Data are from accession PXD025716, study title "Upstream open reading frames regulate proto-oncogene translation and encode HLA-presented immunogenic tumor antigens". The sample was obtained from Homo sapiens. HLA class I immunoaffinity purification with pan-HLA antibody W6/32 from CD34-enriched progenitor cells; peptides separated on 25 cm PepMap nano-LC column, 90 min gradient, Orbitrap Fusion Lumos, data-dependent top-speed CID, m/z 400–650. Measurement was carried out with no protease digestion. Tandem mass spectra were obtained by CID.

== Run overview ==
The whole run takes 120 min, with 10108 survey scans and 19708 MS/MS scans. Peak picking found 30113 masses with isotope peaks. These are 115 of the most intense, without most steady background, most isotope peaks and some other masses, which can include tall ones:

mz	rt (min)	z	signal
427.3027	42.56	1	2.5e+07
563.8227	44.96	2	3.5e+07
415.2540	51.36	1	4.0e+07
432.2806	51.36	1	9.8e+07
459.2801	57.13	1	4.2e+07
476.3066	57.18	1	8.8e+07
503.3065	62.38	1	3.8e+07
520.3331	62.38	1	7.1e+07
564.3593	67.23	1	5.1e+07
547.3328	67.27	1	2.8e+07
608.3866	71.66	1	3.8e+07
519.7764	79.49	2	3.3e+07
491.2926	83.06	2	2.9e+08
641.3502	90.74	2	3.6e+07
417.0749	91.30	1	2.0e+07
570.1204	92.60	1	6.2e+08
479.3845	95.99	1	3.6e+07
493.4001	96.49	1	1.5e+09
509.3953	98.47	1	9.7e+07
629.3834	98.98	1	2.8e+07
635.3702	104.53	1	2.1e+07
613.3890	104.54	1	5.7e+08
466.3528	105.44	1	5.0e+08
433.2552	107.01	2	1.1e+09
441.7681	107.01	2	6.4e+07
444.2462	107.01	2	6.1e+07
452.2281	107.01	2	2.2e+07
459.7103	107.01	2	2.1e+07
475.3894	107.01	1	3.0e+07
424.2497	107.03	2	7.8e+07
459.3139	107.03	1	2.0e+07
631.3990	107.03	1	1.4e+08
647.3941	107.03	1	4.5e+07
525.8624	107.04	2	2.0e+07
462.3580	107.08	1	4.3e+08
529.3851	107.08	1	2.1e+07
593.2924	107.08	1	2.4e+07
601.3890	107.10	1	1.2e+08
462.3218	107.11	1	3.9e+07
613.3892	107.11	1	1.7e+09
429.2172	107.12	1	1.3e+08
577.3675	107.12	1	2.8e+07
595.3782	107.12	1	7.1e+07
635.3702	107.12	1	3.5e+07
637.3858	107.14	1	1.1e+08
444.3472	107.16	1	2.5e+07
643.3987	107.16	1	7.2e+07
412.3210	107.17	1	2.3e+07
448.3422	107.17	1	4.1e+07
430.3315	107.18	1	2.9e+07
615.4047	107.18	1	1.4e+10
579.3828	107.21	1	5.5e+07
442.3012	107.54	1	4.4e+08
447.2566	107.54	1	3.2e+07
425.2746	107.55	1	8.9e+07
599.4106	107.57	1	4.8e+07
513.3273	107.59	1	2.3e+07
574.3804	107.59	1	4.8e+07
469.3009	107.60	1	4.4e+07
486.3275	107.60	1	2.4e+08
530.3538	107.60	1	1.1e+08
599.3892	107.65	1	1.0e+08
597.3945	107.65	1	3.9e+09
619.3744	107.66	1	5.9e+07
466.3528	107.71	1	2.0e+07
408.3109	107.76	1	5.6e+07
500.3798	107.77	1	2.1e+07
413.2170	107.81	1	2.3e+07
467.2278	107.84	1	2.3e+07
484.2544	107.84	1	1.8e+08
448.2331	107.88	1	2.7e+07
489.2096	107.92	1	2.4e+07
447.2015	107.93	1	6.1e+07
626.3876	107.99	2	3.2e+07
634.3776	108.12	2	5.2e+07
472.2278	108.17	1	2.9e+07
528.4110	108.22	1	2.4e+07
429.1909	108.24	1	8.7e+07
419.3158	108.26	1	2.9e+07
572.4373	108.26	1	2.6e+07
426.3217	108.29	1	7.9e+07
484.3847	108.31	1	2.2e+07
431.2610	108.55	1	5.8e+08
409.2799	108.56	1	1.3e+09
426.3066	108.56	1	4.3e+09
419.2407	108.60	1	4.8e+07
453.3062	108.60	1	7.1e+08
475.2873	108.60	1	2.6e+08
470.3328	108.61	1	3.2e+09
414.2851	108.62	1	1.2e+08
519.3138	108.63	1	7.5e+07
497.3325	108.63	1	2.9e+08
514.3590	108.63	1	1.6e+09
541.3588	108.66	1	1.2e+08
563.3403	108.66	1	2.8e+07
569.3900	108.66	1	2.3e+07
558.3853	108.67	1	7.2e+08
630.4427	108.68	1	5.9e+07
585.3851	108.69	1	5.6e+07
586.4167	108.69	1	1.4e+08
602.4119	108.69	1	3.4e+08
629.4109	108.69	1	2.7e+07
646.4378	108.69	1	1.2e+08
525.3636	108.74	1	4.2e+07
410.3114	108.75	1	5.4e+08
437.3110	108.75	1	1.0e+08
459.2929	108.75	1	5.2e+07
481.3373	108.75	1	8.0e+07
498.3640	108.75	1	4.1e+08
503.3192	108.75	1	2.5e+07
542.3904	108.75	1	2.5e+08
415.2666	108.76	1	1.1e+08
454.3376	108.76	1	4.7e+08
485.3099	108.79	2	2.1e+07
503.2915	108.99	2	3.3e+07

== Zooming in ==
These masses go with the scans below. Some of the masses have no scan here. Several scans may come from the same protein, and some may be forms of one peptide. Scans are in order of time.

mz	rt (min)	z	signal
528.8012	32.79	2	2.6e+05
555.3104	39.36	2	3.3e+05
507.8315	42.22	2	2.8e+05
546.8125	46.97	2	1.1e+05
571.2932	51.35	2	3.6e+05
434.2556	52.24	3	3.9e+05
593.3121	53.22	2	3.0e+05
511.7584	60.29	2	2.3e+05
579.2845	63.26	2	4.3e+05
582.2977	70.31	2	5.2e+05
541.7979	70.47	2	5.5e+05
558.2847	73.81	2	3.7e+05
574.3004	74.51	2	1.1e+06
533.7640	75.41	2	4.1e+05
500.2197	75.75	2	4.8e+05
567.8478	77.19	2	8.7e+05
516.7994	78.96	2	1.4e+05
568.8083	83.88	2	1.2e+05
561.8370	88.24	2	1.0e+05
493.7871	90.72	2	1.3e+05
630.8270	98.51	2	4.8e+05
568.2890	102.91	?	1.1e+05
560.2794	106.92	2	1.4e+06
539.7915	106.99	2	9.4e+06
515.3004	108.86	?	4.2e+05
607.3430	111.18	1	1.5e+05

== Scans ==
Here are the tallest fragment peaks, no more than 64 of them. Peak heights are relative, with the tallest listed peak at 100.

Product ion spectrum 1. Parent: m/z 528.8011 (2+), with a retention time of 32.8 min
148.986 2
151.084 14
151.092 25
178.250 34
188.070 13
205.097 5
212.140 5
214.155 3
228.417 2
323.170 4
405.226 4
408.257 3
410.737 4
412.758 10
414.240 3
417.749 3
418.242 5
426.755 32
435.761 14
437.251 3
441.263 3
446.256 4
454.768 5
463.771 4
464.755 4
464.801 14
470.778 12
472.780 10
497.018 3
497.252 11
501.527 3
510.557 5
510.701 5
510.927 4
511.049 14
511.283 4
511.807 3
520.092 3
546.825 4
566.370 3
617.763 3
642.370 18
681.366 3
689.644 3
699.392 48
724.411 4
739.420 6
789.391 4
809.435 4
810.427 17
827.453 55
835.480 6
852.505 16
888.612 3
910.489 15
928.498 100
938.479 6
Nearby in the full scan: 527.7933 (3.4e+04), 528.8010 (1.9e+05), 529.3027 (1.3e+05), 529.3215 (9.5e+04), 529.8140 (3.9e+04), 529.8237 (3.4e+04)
Putative peptide: KTQGPRALW
Probability correct: 0.99
From: Mitochondrial outer membrane protein SLC25A46 (SLC25A46, Q96AG3)
Interpreted peaks:
| m/z | ion |
|---|---|
| 928.498 | y8 |
| 827.453 | y7 |
| 699.392 | y6 |
| 426.755 | b8 2+ |
| 642.370 | y5 |
| 810.427 | y7-NH3 |
| 852.505 | b8 |
| 910.489 | y8-H2O |
| 835.480 | b8-NH3 |
| 739.420 | b7 |
| 205.097 | y1 |
| 212.140 | b2-H2O |
| 418.242 | b8-NH3 2+ |
| 464.755 | y8 2+ |
| 417.749 | b8-H2O 2+ |

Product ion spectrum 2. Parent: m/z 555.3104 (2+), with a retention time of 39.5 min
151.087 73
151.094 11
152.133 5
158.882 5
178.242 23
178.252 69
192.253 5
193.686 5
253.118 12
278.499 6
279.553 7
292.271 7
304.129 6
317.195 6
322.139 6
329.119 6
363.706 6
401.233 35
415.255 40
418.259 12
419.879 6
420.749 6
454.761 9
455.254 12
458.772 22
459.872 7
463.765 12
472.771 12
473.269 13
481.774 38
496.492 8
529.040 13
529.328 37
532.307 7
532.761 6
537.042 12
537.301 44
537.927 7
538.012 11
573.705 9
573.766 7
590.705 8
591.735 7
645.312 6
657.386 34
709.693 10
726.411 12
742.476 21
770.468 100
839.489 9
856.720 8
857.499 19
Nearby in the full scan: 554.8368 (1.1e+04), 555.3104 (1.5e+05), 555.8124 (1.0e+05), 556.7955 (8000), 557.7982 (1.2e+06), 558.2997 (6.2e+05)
Putative peptide: RLMKQISSF
Probability correct: 0.99
From: Coatomer subunit gamma-1 (COPG1, Q9Y678) (or a close relative)
Interpreted peaks:
| m/z | ion |
|---|---|
| 770.468 | b6 |
| 529.328 | b4 |
| 401.233 | b3 |
| 657.386 | b5 |
| 742.476 | a6 |
| 857.499 | b7 |
| 473.269 | b8 2+ 13C |
| 463.765 | b8-H2O 2+ |
| 472.771 | b8 2+ |
| 253.118 | y2 |
| 839.489 | b7-H2O |
| 322.139 | y3-H2O |

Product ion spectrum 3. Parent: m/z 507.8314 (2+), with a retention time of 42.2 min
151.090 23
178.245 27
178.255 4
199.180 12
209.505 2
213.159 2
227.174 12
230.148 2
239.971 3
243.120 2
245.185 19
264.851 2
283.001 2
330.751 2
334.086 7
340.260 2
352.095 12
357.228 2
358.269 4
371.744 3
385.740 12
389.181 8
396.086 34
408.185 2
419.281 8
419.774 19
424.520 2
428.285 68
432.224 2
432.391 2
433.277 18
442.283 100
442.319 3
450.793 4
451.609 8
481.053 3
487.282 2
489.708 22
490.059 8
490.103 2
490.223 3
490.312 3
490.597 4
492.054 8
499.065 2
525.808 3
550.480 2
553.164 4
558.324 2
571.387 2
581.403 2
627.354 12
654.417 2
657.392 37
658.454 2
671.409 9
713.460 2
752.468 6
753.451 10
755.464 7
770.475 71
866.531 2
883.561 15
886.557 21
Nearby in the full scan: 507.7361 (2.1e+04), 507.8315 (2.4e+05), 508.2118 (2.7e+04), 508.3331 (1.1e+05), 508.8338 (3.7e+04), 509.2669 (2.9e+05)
Putative peptide: KTKEAVLLL
Probability correct: 0.99
From: Large ribosomal subunit protein uL4 (RPL4, P36578)
Interpreted peaks:
| m/z | ion |
|---|---|
| 442.283 | b8 2+ |
| 770.475 | b7 |
| 657.392 | b6 |
| 886.557 | y8 |
| 245.185 | y2 |
| 433.277 | b8-H2O 2+ |
| 883.561 | b8 |
| 227.174 | y2-H2O |
| 385.740 | b7 2+ |
| 753.451 | b7-NH3 |
| 752.468 | b7-H2O |
| 358.269 | y3 |
| 558.324 | b5 |
| 230.148 | b2 |
| 866.531 | b8-NH3 |
| 487.282 | b4 |
| 340.260 | y3-H2O |
| 213.159 | int. VL |

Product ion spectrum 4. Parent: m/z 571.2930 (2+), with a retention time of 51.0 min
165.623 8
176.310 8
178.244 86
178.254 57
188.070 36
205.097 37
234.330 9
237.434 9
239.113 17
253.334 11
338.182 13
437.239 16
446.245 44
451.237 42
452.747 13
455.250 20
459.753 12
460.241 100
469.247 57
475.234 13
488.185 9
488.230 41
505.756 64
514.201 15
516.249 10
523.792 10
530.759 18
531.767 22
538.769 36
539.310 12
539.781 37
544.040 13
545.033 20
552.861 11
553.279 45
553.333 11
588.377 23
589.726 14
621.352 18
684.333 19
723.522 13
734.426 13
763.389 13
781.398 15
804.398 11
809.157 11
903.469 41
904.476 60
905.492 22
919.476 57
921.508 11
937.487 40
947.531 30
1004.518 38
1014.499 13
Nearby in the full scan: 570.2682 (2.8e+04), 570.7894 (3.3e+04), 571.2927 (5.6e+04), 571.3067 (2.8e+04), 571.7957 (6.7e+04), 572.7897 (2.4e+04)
Putative peptide: HTVKWEGVW
Probability correct: 0.99
From: Sorting and assembly machinery component 50 homolog (SAMM50, Q9Y512)
Interpreted peaks:
| m/z | ion |
|---|---|
| 460.241 | b8-H2O 2+ |
| 919.476 | b8-H2O |
| 469.247 | b8 2+ |
| 903.469 | y7 |
| 937.487 | b8 |
| 1004.518 | y8 |
| 205.097 | y1 |
| 239.113 | b2 |
| 781.398 | b6 |
| 763.389 | b6-H2O |
| 338.182 | b3 |
| 804.398 | y6 |

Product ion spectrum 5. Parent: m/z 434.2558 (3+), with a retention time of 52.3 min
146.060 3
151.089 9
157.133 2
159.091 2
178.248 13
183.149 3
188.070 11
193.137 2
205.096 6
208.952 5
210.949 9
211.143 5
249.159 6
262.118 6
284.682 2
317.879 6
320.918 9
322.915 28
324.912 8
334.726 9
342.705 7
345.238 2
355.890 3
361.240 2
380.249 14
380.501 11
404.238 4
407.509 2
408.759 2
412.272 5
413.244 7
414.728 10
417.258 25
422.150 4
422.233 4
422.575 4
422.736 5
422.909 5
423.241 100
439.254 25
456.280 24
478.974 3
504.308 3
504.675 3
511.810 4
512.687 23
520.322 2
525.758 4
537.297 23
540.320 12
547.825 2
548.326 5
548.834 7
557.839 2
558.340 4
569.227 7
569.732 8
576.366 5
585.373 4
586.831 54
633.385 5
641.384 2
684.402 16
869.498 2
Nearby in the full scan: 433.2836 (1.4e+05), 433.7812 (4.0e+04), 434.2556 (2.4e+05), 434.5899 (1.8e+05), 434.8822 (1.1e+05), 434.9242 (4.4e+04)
Putative peptide: KVIDKRLWGW
Probability correct: 0.99
From: Activating signal cointegrator 1 complex subunit 3 (ASCC3, Q8N3C0)
Interpreted peaks:
| m/z | ion |
|---|---|
| 423.241 | y6 2+ |
| 586.831 | y9 2+ |
| 439.254 | b4-NH3 |
| 456.280 | b4 |
| 537.297 | y8 2+ |
| 540.320 | b9-NH3 2+ |
| 414.728 | y6-NH3 2+ |
| 548.834 | b9 2+ |
| 205.096 | y1 |
| 262.118 | y2 |
| 211.143 | b2-NH3 |
| 511.810 | b8-NH3 2+ |
| 159.091 | imm. W |
| 520.322 | b8 2+ |

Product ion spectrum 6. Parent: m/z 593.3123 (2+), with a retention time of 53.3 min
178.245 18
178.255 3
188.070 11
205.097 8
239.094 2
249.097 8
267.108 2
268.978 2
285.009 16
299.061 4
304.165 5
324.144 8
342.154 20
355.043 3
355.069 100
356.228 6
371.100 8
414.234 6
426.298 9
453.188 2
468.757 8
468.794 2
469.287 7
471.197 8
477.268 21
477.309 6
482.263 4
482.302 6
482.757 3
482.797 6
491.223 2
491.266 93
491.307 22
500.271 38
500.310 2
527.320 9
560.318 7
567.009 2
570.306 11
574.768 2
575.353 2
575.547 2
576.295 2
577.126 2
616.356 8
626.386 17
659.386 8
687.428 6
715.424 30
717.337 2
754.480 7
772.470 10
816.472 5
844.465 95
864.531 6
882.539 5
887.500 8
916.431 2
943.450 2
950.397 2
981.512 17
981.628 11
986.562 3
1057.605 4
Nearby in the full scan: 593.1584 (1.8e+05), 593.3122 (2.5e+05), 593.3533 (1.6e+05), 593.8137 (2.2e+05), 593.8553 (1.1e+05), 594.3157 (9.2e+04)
Putative peptide: RLAQFVEHW
Probability correct: 0.99
From: Spectrin alpha chain, non-erythrocytic 1 (SPTAN1, Q13813) (or a close relative)
Interpreted peaks:
| m/z | ion |
|---|---|
| 844.465 | b7 |
| 491.266 | b8 2+ |
| 715.424 | b6 |
| 342.154 | y2 |
| 471.197 | y3 |
| 324.144 | y2-H2O |
| 616.356 | b5 |
| 205.097 | y1 |
| 469.287 | b4 |
| 687.428 | a6 |
| 816.472 | a7 |
| 482.263 | b8-H2O 2+ |
| 482.757 | b8-NH3 2+ |
| 717.337 | y5 |
| 453.188 | y3-H2O |
| 916.431 | y7 |

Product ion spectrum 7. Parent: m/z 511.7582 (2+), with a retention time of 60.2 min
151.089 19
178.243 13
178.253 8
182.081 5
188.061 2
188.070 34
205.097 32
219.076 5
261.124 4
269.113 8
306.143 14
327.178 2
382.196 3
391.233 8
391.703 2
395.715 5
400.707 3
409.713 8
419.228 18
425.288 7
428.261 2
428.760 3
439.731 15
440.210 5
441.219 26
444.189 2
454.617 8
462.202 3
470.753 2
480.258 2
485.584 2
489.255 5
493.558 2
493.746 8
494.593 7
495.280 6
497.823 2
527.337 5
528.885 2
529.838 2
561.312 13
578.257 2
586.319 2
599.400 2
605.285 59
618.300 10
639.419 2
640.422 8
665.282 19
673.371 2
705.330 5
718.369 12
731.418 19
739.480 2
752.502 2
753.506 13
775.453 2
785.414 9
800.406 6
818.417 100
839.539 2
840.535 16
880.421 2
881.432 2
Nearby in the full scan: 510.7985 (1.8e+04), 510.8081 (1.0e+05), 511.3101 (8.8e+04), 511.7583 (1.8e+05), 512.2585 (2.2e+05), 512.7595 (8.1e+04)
Putative peptide: GSM[Oxidation]GLRSLW
Probability correct: 0.99
From: Protein CNPPD1 (CNPPD1, Q9BV87)
Interpreted peaks:
| m/z | ion |
|---|---|
| 818.417 | b8 |
| 205.097 | y1 |
| 731.418 | y6 |
| 439.731 | y7 2+ |
| 561.312 | y4 |
| 618.300 | b6 |
| 409.713 | b8 2+ |
| 800.406 | b8-H2O |
| 705.330 | b7 |
| 400.707 | b8-H2O 2+ |
| 462.202 | b5 |
| 444.189 | b5-H2O |
Further peaks fit a co-eluting peptide: KVANIILSY (2+), giving y1 182.081, y2 269.113, y3 382.196, y4 495.280, b6 639.419, b7 752.502, b8 839.539

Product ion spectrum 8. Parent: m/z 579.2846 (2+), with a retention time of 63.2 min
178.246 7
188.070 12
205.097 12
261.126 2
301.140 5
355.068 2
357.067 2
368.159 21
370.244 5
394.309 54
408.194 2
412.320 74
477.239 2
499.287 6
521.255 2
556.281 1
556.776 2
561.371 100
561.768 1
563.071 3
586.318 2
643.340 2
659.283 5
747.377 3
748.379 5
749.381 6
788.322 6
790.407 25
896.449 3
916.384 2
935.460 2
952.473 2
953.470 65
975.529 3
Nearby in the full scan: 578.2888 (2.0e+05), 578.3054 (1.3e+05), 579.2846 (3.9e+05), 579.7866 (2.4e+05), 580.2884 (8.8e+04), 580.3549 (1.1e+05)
Putative peptide: KLQESGFYW
Probability correct: 0.99
From: Suppressor of cytokine signaling 3 (SOCS3, O14543)
Interpreted peaks:
| m/z | ion |
|---|---|
| 953.470 | b8 |
| 790.407 | b7 |
| 368.159 | y2 |
| 205.097 | y1 |
| 788.322 | y6 |
| 499.287 | b4 |
| 659.283 | y5 |
| 370.244 | b3 |
| 643.340 | b6 |
| 935.460 | b8-H2O |
| 916.384 | y7 |
| 477.239 | b8 2+ |
| 586.318 | b5 |

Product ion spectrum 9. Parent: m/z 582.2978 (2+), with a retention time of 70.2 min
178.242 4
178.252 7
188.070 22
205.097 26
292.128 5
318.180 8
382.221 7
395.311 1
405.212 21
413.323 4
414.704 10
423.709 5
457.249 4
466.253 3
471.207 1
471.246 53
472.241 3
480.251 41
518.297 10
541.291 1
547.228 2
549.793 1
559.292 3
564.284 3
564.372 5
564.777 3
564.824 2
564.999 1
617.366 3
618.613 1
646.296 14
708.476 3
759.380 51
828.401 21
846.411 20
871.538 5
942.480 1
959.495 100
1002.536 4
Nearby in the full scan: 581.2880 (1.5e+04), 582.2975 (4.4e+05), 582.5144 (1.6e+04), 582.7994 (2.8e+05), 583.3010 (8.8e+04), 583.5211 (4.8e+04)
Putative peptide: RM[Oxidation]NEVISLW
Probability correct: 0.99
From: Spectrin alpha chain, non-erythrocytic 1 (SPTAN1, Q13813)
Interpreted peaks:
| m/z | ion |
|---|---|
| 959.495 | b8 |
| 471.246 | b8-H2O 2+ |
| 759.380 | b6 |
| 480.251 | b8 2+ |
| 205.097 | y1 |
| 828.401 | b7-H2O |
| 405.212 | y3 |
| 846.411 | b7 |
| 646.296 | b5 |
| 414.704 | b7-H2O 2+ |
| 518.297 | y4 |
| 318.180 | y2 |
| 423.709 | b7 2+ |
| 617.366 | y5 |
| 547.228 | b4 |

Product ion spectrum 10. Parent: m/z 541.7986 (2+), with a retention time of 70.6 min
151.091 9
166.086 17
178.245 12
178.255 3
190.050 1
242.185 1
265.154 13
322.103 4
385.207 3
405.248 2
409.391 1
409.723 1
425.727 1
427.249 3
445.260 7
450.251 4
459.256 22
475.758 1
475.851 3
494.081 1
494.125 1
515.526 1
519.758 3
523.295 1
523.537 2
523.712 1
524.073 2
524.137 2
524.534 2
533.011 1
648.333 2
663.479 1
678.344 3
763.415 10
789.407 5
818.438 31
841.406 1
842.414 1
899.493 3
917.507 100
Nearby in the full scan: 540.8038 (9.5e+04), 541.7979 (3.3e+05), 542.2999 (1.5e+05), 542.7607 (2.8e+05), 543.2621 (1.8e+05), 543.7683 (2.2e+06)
Putative peptide: KLYGADGLVF
Probability correct: 0.99
From: Copper homeostasis protein cutC homolog (CUTC, Q9NTM9)
Interpreted peaks:
| m/z | ion |
|---|---|
| 917.507 | b9 |
| 818.438 | b8 |
| 459.256 | b9 2+ |
| 166.086 | y1 |
| 265.154 | y2 |
| 450.251 | b9-H2O 2+ |
| 385.207 | int. DGLV |
| 899.493 | b9-H2O |
| 678.344 | y7 |
| 648.333 | b6 |
| 405.248 | b3 |
| 242.185 | b2 |
| 842.414 | y8 13C |
| 841.406 | y8 |
| 409.723 | b8 2+ |

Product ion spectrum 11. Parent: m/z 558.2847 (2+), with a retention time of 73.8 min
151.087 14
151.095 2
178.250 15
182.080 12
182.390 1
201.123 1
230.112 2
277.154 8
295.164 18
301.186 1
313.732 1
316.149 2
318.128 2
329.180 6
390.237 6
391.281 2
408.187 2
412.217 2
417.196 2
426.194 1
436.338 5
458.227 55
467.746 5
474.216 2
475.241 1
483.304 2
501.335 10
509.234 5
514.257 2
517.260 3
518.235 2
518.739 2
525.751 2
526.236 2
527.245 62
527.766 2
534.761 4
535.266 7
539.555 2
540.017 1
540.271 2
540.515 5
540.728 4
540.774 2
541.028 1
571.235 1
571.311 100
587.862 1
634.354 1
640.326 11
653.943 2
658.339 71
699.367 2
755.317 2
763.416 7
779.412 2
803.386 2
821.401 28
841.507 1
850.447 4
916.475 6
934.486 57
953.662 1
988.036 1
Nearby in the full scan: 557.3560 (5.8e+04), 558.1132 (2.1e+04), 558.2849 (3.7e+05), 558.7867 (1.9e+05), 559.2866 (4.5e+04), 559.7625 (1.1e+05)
Putative peptide: VTDTGALYLY
Probability correct: 0.99
From: tRNA (34-2'-O)-methyltransferase regulator WDR6 (WDR6, Q9NNW5)
Interpreted peaks:
| m/z | ion |
|---|---|
| 571.311 | y4 |
| 658.339 | b7 |
| 527.245 | b6-H2O |
| 934.486 | b9 |
| 458.227 | y3 |
| 821.401 | b8 |
| 295.164 | y2 |
| 182.080 | y1 |
| 640.326 | b7-H2O |
| 277.154 | y2-H2O |
| 916.475 | b9-H2O |
| 390.237 | int. LYL |
| 803.386 | b8-H2O |
| 318.128 | int. TDT |
| 417.196 | b4 |
| 316.149 | b3 |
| 474.216 | b5 |
| 699.367 | y6 |
| 230.112 | int. TGA |
| 201.123 | b2 |

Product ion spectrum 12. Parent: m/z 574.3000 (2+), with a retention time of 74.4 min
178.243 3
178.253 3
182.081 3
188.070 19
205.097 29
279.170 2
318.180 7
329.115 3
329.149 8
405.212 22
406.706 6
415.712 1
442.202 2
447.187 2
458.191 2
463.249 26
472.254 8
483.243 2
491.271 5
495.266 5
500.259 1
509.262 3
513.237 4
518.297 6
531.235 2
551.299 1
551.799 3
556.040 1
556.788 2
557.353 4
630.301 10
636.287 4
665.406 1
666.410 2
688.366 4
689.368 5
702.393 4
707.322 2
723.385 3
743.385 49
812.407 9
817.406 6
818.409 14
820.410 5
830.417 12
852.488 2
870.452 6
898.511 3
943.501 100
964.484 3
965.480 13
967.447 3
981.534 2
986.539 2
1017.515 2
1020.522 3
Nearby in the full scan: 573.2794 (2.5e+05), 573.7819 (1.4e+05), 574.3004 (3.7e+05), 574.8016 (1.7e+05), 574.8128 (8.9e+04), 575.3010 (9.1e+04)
Against scan 9, this peptide measures about 16.00 Da lighter. Shared peaks include that scan's y1, y2, y3 and y4. Shifted by that mass, divided by the ion's charge: that scan's b4 to 531.235, b5 to 630.301, b6 to 743.385, b7 to 830.417, b7 2+ to 415.712.
Putative peptide: RMNEVISLW
Probability correct: 0.99
From: Spectrin alpha chain, non-erythrocytic 1 (SPTAN1, Q13813)
Interpreted peaks:
| m/z | ion |
|---|---|
| 943.501 | b8 |
| 743.385 | b6 |
| 205.097 | y1 |
| 463.249 | b8-H2O 2+ |
| 405.212 | y3 |
| 830.417 | b7 |
| 630.301 | b5 |
| 812.407 | b7-H2O |
| 472.254 | b8 2+ |
| 318.180 | y2 |
| 518.297 | y4 |
| 406.706 | b7-H2O 2+ |
| 531.235 | b4 |
| 415.712 | b7 2+ |
Further peaks fit a co-eluting peptide: YTELEAIM[Oxidation]Y (2+), giving y1 182.081, y2 329.115, y3 442.202, y4 513.237, b5 636.287, b6 707.322, b7 820.410, b8 967.447

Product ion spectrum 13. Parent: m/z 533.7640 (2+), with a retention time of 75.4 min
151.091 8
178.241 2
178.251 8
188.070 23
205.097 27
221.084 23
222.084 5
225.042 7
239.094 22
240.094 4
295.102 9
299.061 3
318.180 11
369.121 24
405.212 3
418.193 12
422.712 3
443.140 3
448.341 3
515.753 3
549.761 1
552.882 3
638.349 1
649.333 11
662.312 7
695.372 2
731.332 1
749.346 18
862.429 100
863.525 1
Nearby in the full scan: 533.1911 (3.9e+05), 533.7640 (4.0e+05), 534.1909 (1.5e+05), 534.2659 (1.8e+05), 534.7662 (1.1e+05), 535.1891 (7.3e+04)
Putative peptide: KSSDPFSLW
Probability correct: 0.99
From: Ubiquitin carboxyl-terminal hydrolase 34 (USP34, Q70CQ2)
Interpreted peaks:
| m/z | ion |
|---|---|
| 862.429 | b8 |
| 205.097 | y1 |
| 749.346 | b7 |
| 418.193 | b4 |
| 649.333 | y5 |
| 318.180 | y2 |
| 662.312 | b6 |
| 422.712 | b8-H2O 2+ |
| 405.212 | y3 |
| 731.332 | b7-H2O |

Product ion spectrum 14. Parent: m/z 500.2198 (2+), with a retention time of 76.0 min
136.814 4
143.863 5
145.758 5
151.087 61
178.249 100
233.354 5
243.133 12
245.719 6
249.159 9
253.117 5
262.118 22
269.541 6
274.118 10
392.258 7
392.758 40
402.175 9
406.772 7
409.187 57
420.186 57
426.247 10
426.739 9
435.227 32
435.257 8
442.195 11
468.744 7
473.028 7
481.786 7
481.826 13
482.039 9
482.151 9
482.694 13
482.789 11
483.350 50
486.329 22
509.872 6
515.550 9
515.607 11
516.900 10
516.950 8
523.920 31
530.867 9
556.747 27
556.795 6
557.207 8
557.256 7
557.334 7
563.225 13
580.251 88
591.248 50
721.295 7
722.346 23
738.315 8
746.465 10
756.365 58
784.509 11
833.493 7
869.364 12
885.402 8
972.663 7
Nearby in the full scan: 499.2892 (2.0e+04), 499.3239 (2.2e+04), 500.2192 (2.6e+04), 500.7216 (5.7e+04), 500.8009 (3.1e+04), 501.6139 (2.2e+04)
Putative peptide: GSFQGNFGW
Probability correct: 0.90
From: Intersectin-2 (ITSN2, Q9NZM3)
Interpreted peaks:
| m/z | ion |
|---|---|
| 580.251 | y5 |
| 409.187 | y3 |
| 420.186 | b4 |
| 591.248 | b6 |
| 262.118 | y2 |
| 563.225 | y5-NH3 |
| 274.118 | b3-H2O |
| 402.175 | b4-H2O |
| 738.315 | b7 |
| 721.295 | b7-NH3 |

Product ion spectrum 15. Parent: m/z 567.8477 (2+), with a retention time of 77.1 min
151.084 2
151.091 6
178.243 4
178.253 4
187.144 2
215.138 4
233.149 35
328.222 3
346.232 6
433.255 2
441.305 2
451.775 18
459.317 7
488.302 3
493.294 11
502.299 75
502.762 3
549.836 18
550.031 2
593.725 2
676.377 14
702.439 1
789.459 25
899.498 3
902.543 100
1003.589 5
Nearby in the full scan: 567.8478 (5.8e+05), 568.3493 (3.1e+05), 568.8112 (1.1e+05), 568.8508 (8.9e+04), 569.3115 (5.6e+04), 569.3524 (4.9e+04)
Putative peptide: RLYSGVLITL
Probability correct: 0.99
From: Cyclin-L2 (CCNL2, Q96S94)
Interpreted peaks:
| m/z | ion |
|---|---|
| 902.543 | b8 |
| 502.299 | b9 2+ |
| 233.149 | y2 |
| 789.459 | b7 |
| 451.775 | b8 2+ |
| 676.377 | b6 |
| 493.294 | b9-H2O 2+ |
| 459.317 | y4 |
| 346.232 | y3 |
| 1003.589 | b9 |
| 215.138 | y2-H2O |
| 328.222 | y3-H2O |
| 441.305 | y4-H2O |
| 433.255 | b3 |
| 702.439 | y7 |

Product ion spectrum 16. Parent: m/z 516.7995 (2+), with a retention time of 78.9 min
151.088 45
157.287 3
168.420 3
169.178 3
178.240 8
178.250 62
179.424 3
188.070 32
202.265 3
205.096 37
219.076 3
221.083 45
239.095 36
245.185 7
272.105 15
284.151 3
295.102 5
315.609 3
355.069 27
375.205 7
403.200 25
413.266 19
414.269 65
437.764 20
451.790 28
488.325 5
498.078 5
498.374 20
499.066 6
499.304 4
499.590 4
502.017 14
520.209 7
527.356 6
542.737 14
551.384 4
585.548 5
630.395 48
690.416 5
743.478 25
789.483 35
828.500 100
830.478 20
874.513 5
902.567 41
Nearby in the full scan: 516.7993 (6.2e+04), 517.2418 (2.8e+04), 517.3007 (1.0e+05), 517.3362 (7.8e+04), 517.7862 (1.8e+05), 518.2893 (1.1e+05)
Putative peptide: ASMLIKALW
Probability correct: 0.99
From: Ubiquitin carboxyl-terminal hydrolase 34 (USP34, Q70CQ2)
Interpreted peaks:
| m/z | ion |
|---|---|
| 828.500 | b8 |
| 630.395 | y5 |
| 205.096 | y1 |
| 403.200 | b4 |
| 743.478 | y6 |
| 437.764 | y7 2+ |
| 272.105 | b3-H2O |
| 375.205 | a4 |
| 874.513 | y7 |
| 499.304 | y4-H2O |

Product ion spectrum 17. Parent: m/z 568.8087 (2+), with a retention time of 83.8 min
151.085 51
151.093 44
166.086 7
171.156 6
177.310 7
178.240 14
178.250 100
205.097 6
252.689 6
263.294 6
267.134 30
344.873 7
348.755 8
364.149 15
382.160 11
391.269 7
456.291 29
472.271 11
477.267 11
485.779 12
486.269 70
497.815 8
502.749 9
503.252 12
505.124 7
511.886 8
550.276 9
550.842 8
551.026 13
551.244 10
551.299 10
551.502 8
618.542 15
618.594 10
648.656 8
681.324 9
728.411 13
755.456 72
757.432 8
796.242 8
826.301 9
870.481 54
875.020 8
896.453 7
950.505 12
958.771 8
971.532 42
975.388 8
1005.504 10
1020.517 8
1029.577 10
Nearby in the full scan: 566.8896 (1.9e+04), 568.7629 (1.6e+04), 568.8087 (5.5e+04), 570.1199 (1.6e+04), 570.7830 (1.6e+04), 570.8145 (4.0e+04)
Putative peptide: VSLRLWDTF
Probability correct: 0.99
From: Rho-related BTB domain-containing protein 1 (RHOBTB1, O94844) (or a close relative)
Interpreted peaks:
| m/z | ion |
|---|---|
| 755.456 | b6 |
| 486.269 | b8 2+ |
| 870.481 | b7 |
| 971.532 | b8 |
| 267.134 | y2 |
| 456.291 | b4 |
| 364.149 | y3-H2O |
| 950.505 | y7 |
| 477.267 | b8-H2O 2+ |
| 382.160 | y3 |
| 681.324 | y5 |
| 1020.517 | y8-NH3 |
| 166.086 | y1 |

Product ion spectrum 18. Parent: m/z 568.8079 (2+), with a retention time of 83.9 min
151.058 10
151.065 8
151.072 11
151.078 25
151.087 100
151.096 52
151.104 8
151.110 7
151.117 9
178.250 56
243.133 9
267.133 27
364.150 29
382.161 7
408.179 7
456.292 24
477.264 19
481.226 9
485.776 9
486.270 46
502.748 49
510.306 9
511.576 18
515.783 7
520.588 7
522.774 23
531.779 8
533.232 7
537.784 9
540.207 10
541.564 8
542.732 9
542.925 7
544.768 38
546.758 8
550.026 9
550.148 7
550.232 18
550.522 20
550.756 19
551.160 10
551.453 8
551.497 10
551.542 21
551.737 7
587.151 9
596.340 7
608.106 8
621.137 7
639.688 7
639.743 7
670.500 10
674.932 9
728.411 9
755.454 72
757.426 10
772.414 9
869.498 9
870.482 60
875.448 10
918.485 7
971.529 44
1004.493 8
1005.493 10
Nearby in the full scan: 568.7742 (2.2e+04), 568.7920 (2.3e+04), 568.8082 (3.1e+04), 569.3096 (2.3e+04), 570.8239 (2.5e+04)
Same precursor as scan 17 and at about the same time. The peaks in common include scan 17's b4, b6, b7, b8, b8 2+, y2 and y3.
Putative peptide: VSLRLWDTF
Probability correct: 0.99
From: Rho-related BTB domain-containing protein 1 (RHOBTB1, O94844) (or a close relative)
Interpreted peaks:
| m/z | ion |
|---|---|
| 755.454 | b6 |
| 870.482 | b7 |
| 486.270 | b8 2+ |
| 971.529 | b8 |
| 364.150 | y3-H2O |
| 267.133 | y2 |
| 456.292 | b4 |
| 477.264 | b8-H2O 2+ |
| 550.232 | y4-H2O |
| 382.161 | y3 |

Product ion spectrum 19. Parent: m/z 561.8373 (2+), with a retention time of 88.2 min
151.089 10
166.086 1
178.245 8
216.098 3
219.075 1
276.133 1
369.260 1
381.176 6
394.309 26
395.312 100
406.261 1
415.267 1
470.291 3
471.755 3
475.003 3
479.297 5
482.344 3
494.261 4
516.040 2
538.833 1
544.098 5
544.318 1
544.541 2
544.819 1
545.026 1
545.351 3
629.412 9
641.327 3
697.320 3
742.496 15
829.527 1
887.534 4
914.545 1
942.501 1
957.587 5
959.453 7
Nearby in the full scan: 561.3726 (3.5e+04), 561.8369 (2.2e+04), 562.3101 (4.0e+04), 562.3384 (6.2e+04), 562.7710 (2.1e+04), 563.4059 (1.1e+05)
Putative peptide: RVLLFLSQF
Probability correct: 0.99
From: TM2 domain-containing protein 3 (TM2D3, Q9BRN9)
Interpreted peaks:
| m/z | ion |
|---|---|
| 742.496 | b6 |
| 629.412 | b5 |
| 381.176 | y3 |
| 957.587 | b8 |
| 479.297 | b8 2+ |
| 494.261 | y4 |
| 641.327 | y5 |
| 482.344 | b4 |
| 470.291 | b8-H2O 2+ |
| 829.527 | b7 |
| 406.261 | b7-H2O 2+ |
| 415.267 | b7 2+ |
| 369.260 | b3 |
| 166.086 | y1 |
| 276.133 | y2-H2O |

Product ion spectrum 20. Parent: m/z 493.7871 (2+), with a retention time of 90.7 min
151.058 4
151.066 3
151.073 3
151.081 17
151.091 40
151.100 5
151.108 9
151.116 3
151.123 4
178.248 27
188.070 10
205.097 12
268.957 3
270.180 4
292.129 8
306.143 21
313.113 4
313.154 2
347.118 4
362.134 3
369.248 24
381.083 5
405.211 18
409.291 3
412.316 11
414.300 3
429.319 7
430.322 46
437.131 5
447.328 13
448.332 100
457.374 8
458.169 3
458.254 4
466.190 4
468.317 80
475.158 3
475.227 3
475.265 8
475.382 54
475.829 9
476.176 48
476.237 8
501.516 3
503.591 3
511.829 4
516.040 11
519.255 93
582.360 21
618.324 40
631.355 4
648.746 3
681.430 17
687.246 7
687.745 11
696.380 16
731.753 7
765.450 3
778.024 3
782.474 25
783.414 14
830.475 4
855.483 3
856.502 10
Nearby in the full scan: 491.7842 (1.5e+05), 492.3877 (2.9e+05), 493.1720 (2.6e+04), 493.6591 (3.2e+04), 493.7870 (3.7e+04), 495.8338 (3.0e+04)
Putative peptide: GVLVVNVTW
Probability correct: 0.99
From: Zinc finger protein 608 (ZNF608, Q9ULD9)
Interpreted peaks:
| m/z | ion |
|---|---|
| 519.255 | y4 |
| 468.317 | b5 |
| 618.324 | y5 |
| 782.474 | b8 |
| 369.248 | b4 |
| 582.360 | b6 |
| 306.143 | y2 |
| 405.211 | y3 |
| 681.430 | b7 |
| 205.097 | y1 |
| 270.180 | b3 |
| 830.475 | y7 |
| 765.450 | b8-NH3 |

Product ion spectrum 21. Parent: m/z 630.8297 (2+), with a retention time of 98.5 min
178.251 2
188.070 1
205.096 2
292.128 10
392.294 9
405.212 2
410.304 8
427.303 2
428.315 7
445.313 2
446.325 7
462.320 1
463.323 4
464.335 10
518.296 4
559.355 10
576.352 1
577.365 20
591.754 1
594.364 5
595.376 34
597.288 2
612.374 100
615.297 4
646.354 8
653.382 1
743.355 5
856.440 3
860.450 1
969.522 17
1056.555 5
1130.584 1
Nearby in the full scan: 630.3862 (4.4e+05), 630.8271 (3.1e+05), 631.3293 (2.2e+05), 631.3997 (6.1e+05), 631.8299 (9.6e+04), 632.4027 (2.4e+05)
Putative peptide: SAIEDVQLLSW
Probability correct: 0.99
From: C-Maf-inducing protein (CMIP, Q8IY22)
Interpreted peaks:
| m/z | ion |
|---|---|
| 969.522 | b9 |
| 292.128 | y2 |
| 646.354 | y5 |
| 743.355 | b7 |
| 1056.555 | b10 |
| 518.296 | y4 |
| 615.297 | b6 |
| 856.440 | b8 |
| 597.288 | b6-H2O |
| 405.212 | y3 |
| 205.096 | y1 |
| 860.450 | y7 |

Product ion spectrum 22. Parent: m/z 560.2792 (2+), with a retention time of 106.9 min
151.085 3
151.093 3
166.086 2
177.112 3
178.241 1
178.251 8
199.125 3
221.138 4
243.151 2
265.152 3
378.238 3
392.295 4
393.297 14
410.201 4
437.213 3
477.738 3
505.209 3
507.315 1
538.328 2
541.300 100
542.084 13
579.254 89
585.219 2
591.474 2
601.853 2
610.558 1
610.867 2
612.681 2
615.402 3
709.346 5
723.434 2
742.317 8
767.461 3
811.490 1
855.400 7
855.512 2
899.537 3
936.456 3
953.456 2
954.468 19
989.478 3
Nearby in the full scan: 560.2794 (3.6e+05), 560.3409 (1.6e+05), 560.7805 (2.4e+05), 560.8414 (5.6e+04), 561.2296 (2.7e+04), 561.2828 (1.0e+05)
Putative peptide: ATYGWYIVF
Probability correct: 0.99
From: Selenoprotein S (SELENOS, Q9BQE4)
Interpreted peaks:
| m/z | ion |
|---|---|
| 541.300 | y4 |
| 579.254 | b5 |
| 954.468 | b8 |
| 742.317 | b6 |
| 855.400 | b7 |
| 265.152 | y2 |
| 378.238 | y3 |
| 936.456 | b8-H2O |
| 166.086 | y1 |

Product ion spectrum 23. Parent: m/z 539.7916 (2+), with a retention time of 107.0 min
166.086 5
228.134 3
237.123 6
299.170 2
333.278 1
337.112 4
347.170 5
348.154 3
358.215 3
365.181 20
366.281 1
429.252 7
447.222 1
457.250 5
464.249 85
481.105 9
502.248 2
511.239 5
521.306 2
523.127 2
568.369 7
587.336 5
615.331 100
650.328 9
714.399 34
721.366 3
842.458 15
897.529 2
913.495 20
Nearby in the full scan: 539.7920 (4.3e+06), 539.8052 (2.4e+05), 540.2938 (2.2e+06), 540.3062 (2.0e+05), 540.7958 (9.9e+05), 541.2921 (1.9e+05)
Putative peptide: MLLAWVQAF
Probability correct: 0.99
From: Phosphoinositide-3-kinase-interacting protein 1 (PIK3IP1, Q96FE7)
Interpreted peaks:
| m/z | ion |
|---|---|
| 615.331 | b5 |
| 464.249 | y4 |
| 714.399 | b6 |
| 913.495 | b8 |
| 365.181 | y3 |
| 842.458 | b7 |
| 650.328 | y5 |
| 429.252 | b4 |
| 237.123 | y2 |
| 347.170 | y3-H2O |
| 166.086 | y1 |
| 587.336 | a5 |
| 721.366 | y6 |
| 228.134 | int. VQ |
| 358.215 | b3 |
| 348.154 | y3-NH3 |
| 299.170 | int. VQA |
| 447.222 | y4-NH3 |

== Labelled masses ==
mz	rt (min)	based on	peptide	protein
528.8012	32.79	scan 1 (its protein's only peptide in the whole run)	KTQGPRALW	SLC25A46 (rests on one peptide)
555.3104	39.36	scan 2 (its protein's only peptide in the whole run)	RLMKQISSF	COPG1 (or a close relative) (rests on one peptide)
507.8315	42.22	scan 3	KTKEAVLLL	RPL4
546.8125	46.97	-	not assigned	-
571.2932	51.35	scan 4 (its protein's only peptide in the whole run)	HTVKWEGVW	SAMM50 (rests on one peptide)
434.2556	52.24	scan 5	KVIDKRLWGW	ASCC3
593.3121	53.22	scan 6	RLAQFVEHW	SPTAN1 (or a close relative)
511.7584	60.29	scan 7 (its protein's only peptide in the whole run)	GSM[Oxidation]GLRSLW	CNPPD1 (rests on one peptide)
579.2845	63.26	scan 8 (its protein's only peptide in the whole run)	KLQESGFYW	SOCS3 (rests on one peptide)
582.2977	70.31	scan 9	RM[Oxidation]NEVISLW	SPTAN1
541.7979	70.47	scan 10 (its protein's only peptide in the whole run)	KLYGADGLVF	CUTC (rests on one peptide)
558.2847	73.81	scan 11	VTDTGALYLY	WDR6
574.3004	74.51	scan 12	RMNEVISLW	SPTAN1
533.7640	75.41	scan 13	KSSDPFSLW	USP34
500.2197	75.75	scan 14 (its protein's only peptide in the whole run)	GSFQGNFGW	ITSN2 (rests on one peptide)
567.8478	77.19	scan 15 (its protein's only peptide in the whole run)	RLYSGVLITL	CCNL2 (rests on one peptide)
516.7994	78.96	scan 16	ASMLIKALW	USP34
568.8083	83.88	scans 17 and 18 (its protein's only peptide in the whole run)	VSLRLWDTF	RHOBTB1 (or a close relative) (rests on one peptide)
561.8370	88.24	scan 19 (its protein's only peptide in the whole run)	RVLLFLSQF	TM2D3 (rests on one peptide)
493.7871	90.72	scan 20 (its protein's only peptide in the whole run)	GVLVVNVTW	ZNF608 (rests on one peptide)
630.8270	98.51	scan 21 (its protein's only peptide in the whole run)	SAIEDVQLLSW	CMIP (rests on one peptide)
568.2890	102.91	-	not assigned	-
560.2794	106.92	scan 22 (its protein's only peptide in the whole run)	ATYGWYIVF	SELENOS (rests on one peptide)
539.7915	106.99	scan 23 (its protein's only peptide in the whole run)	MLLAWVQAF	PIK3IP1 (rests on one peptide)
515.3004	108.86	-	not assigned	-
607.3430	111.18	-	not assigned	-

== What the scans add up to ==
- Scans 6, 9 and 12: 2 peptides of Spectrin alpha chain, non-erythrocytic 1 (SPTAN1, Q13813). These scans cover residues 652-660 and 1844-1852 of its 2472 residues. 1 of the peptides could also come from a close relative.
- Scans 13 and 16: 2 peptides of Ubiquitin carboxyl-terminal hydrolase 34 (USP34, Q70CQ2). These scans cover residues 141-149 and 464-472 of its 3546 residues.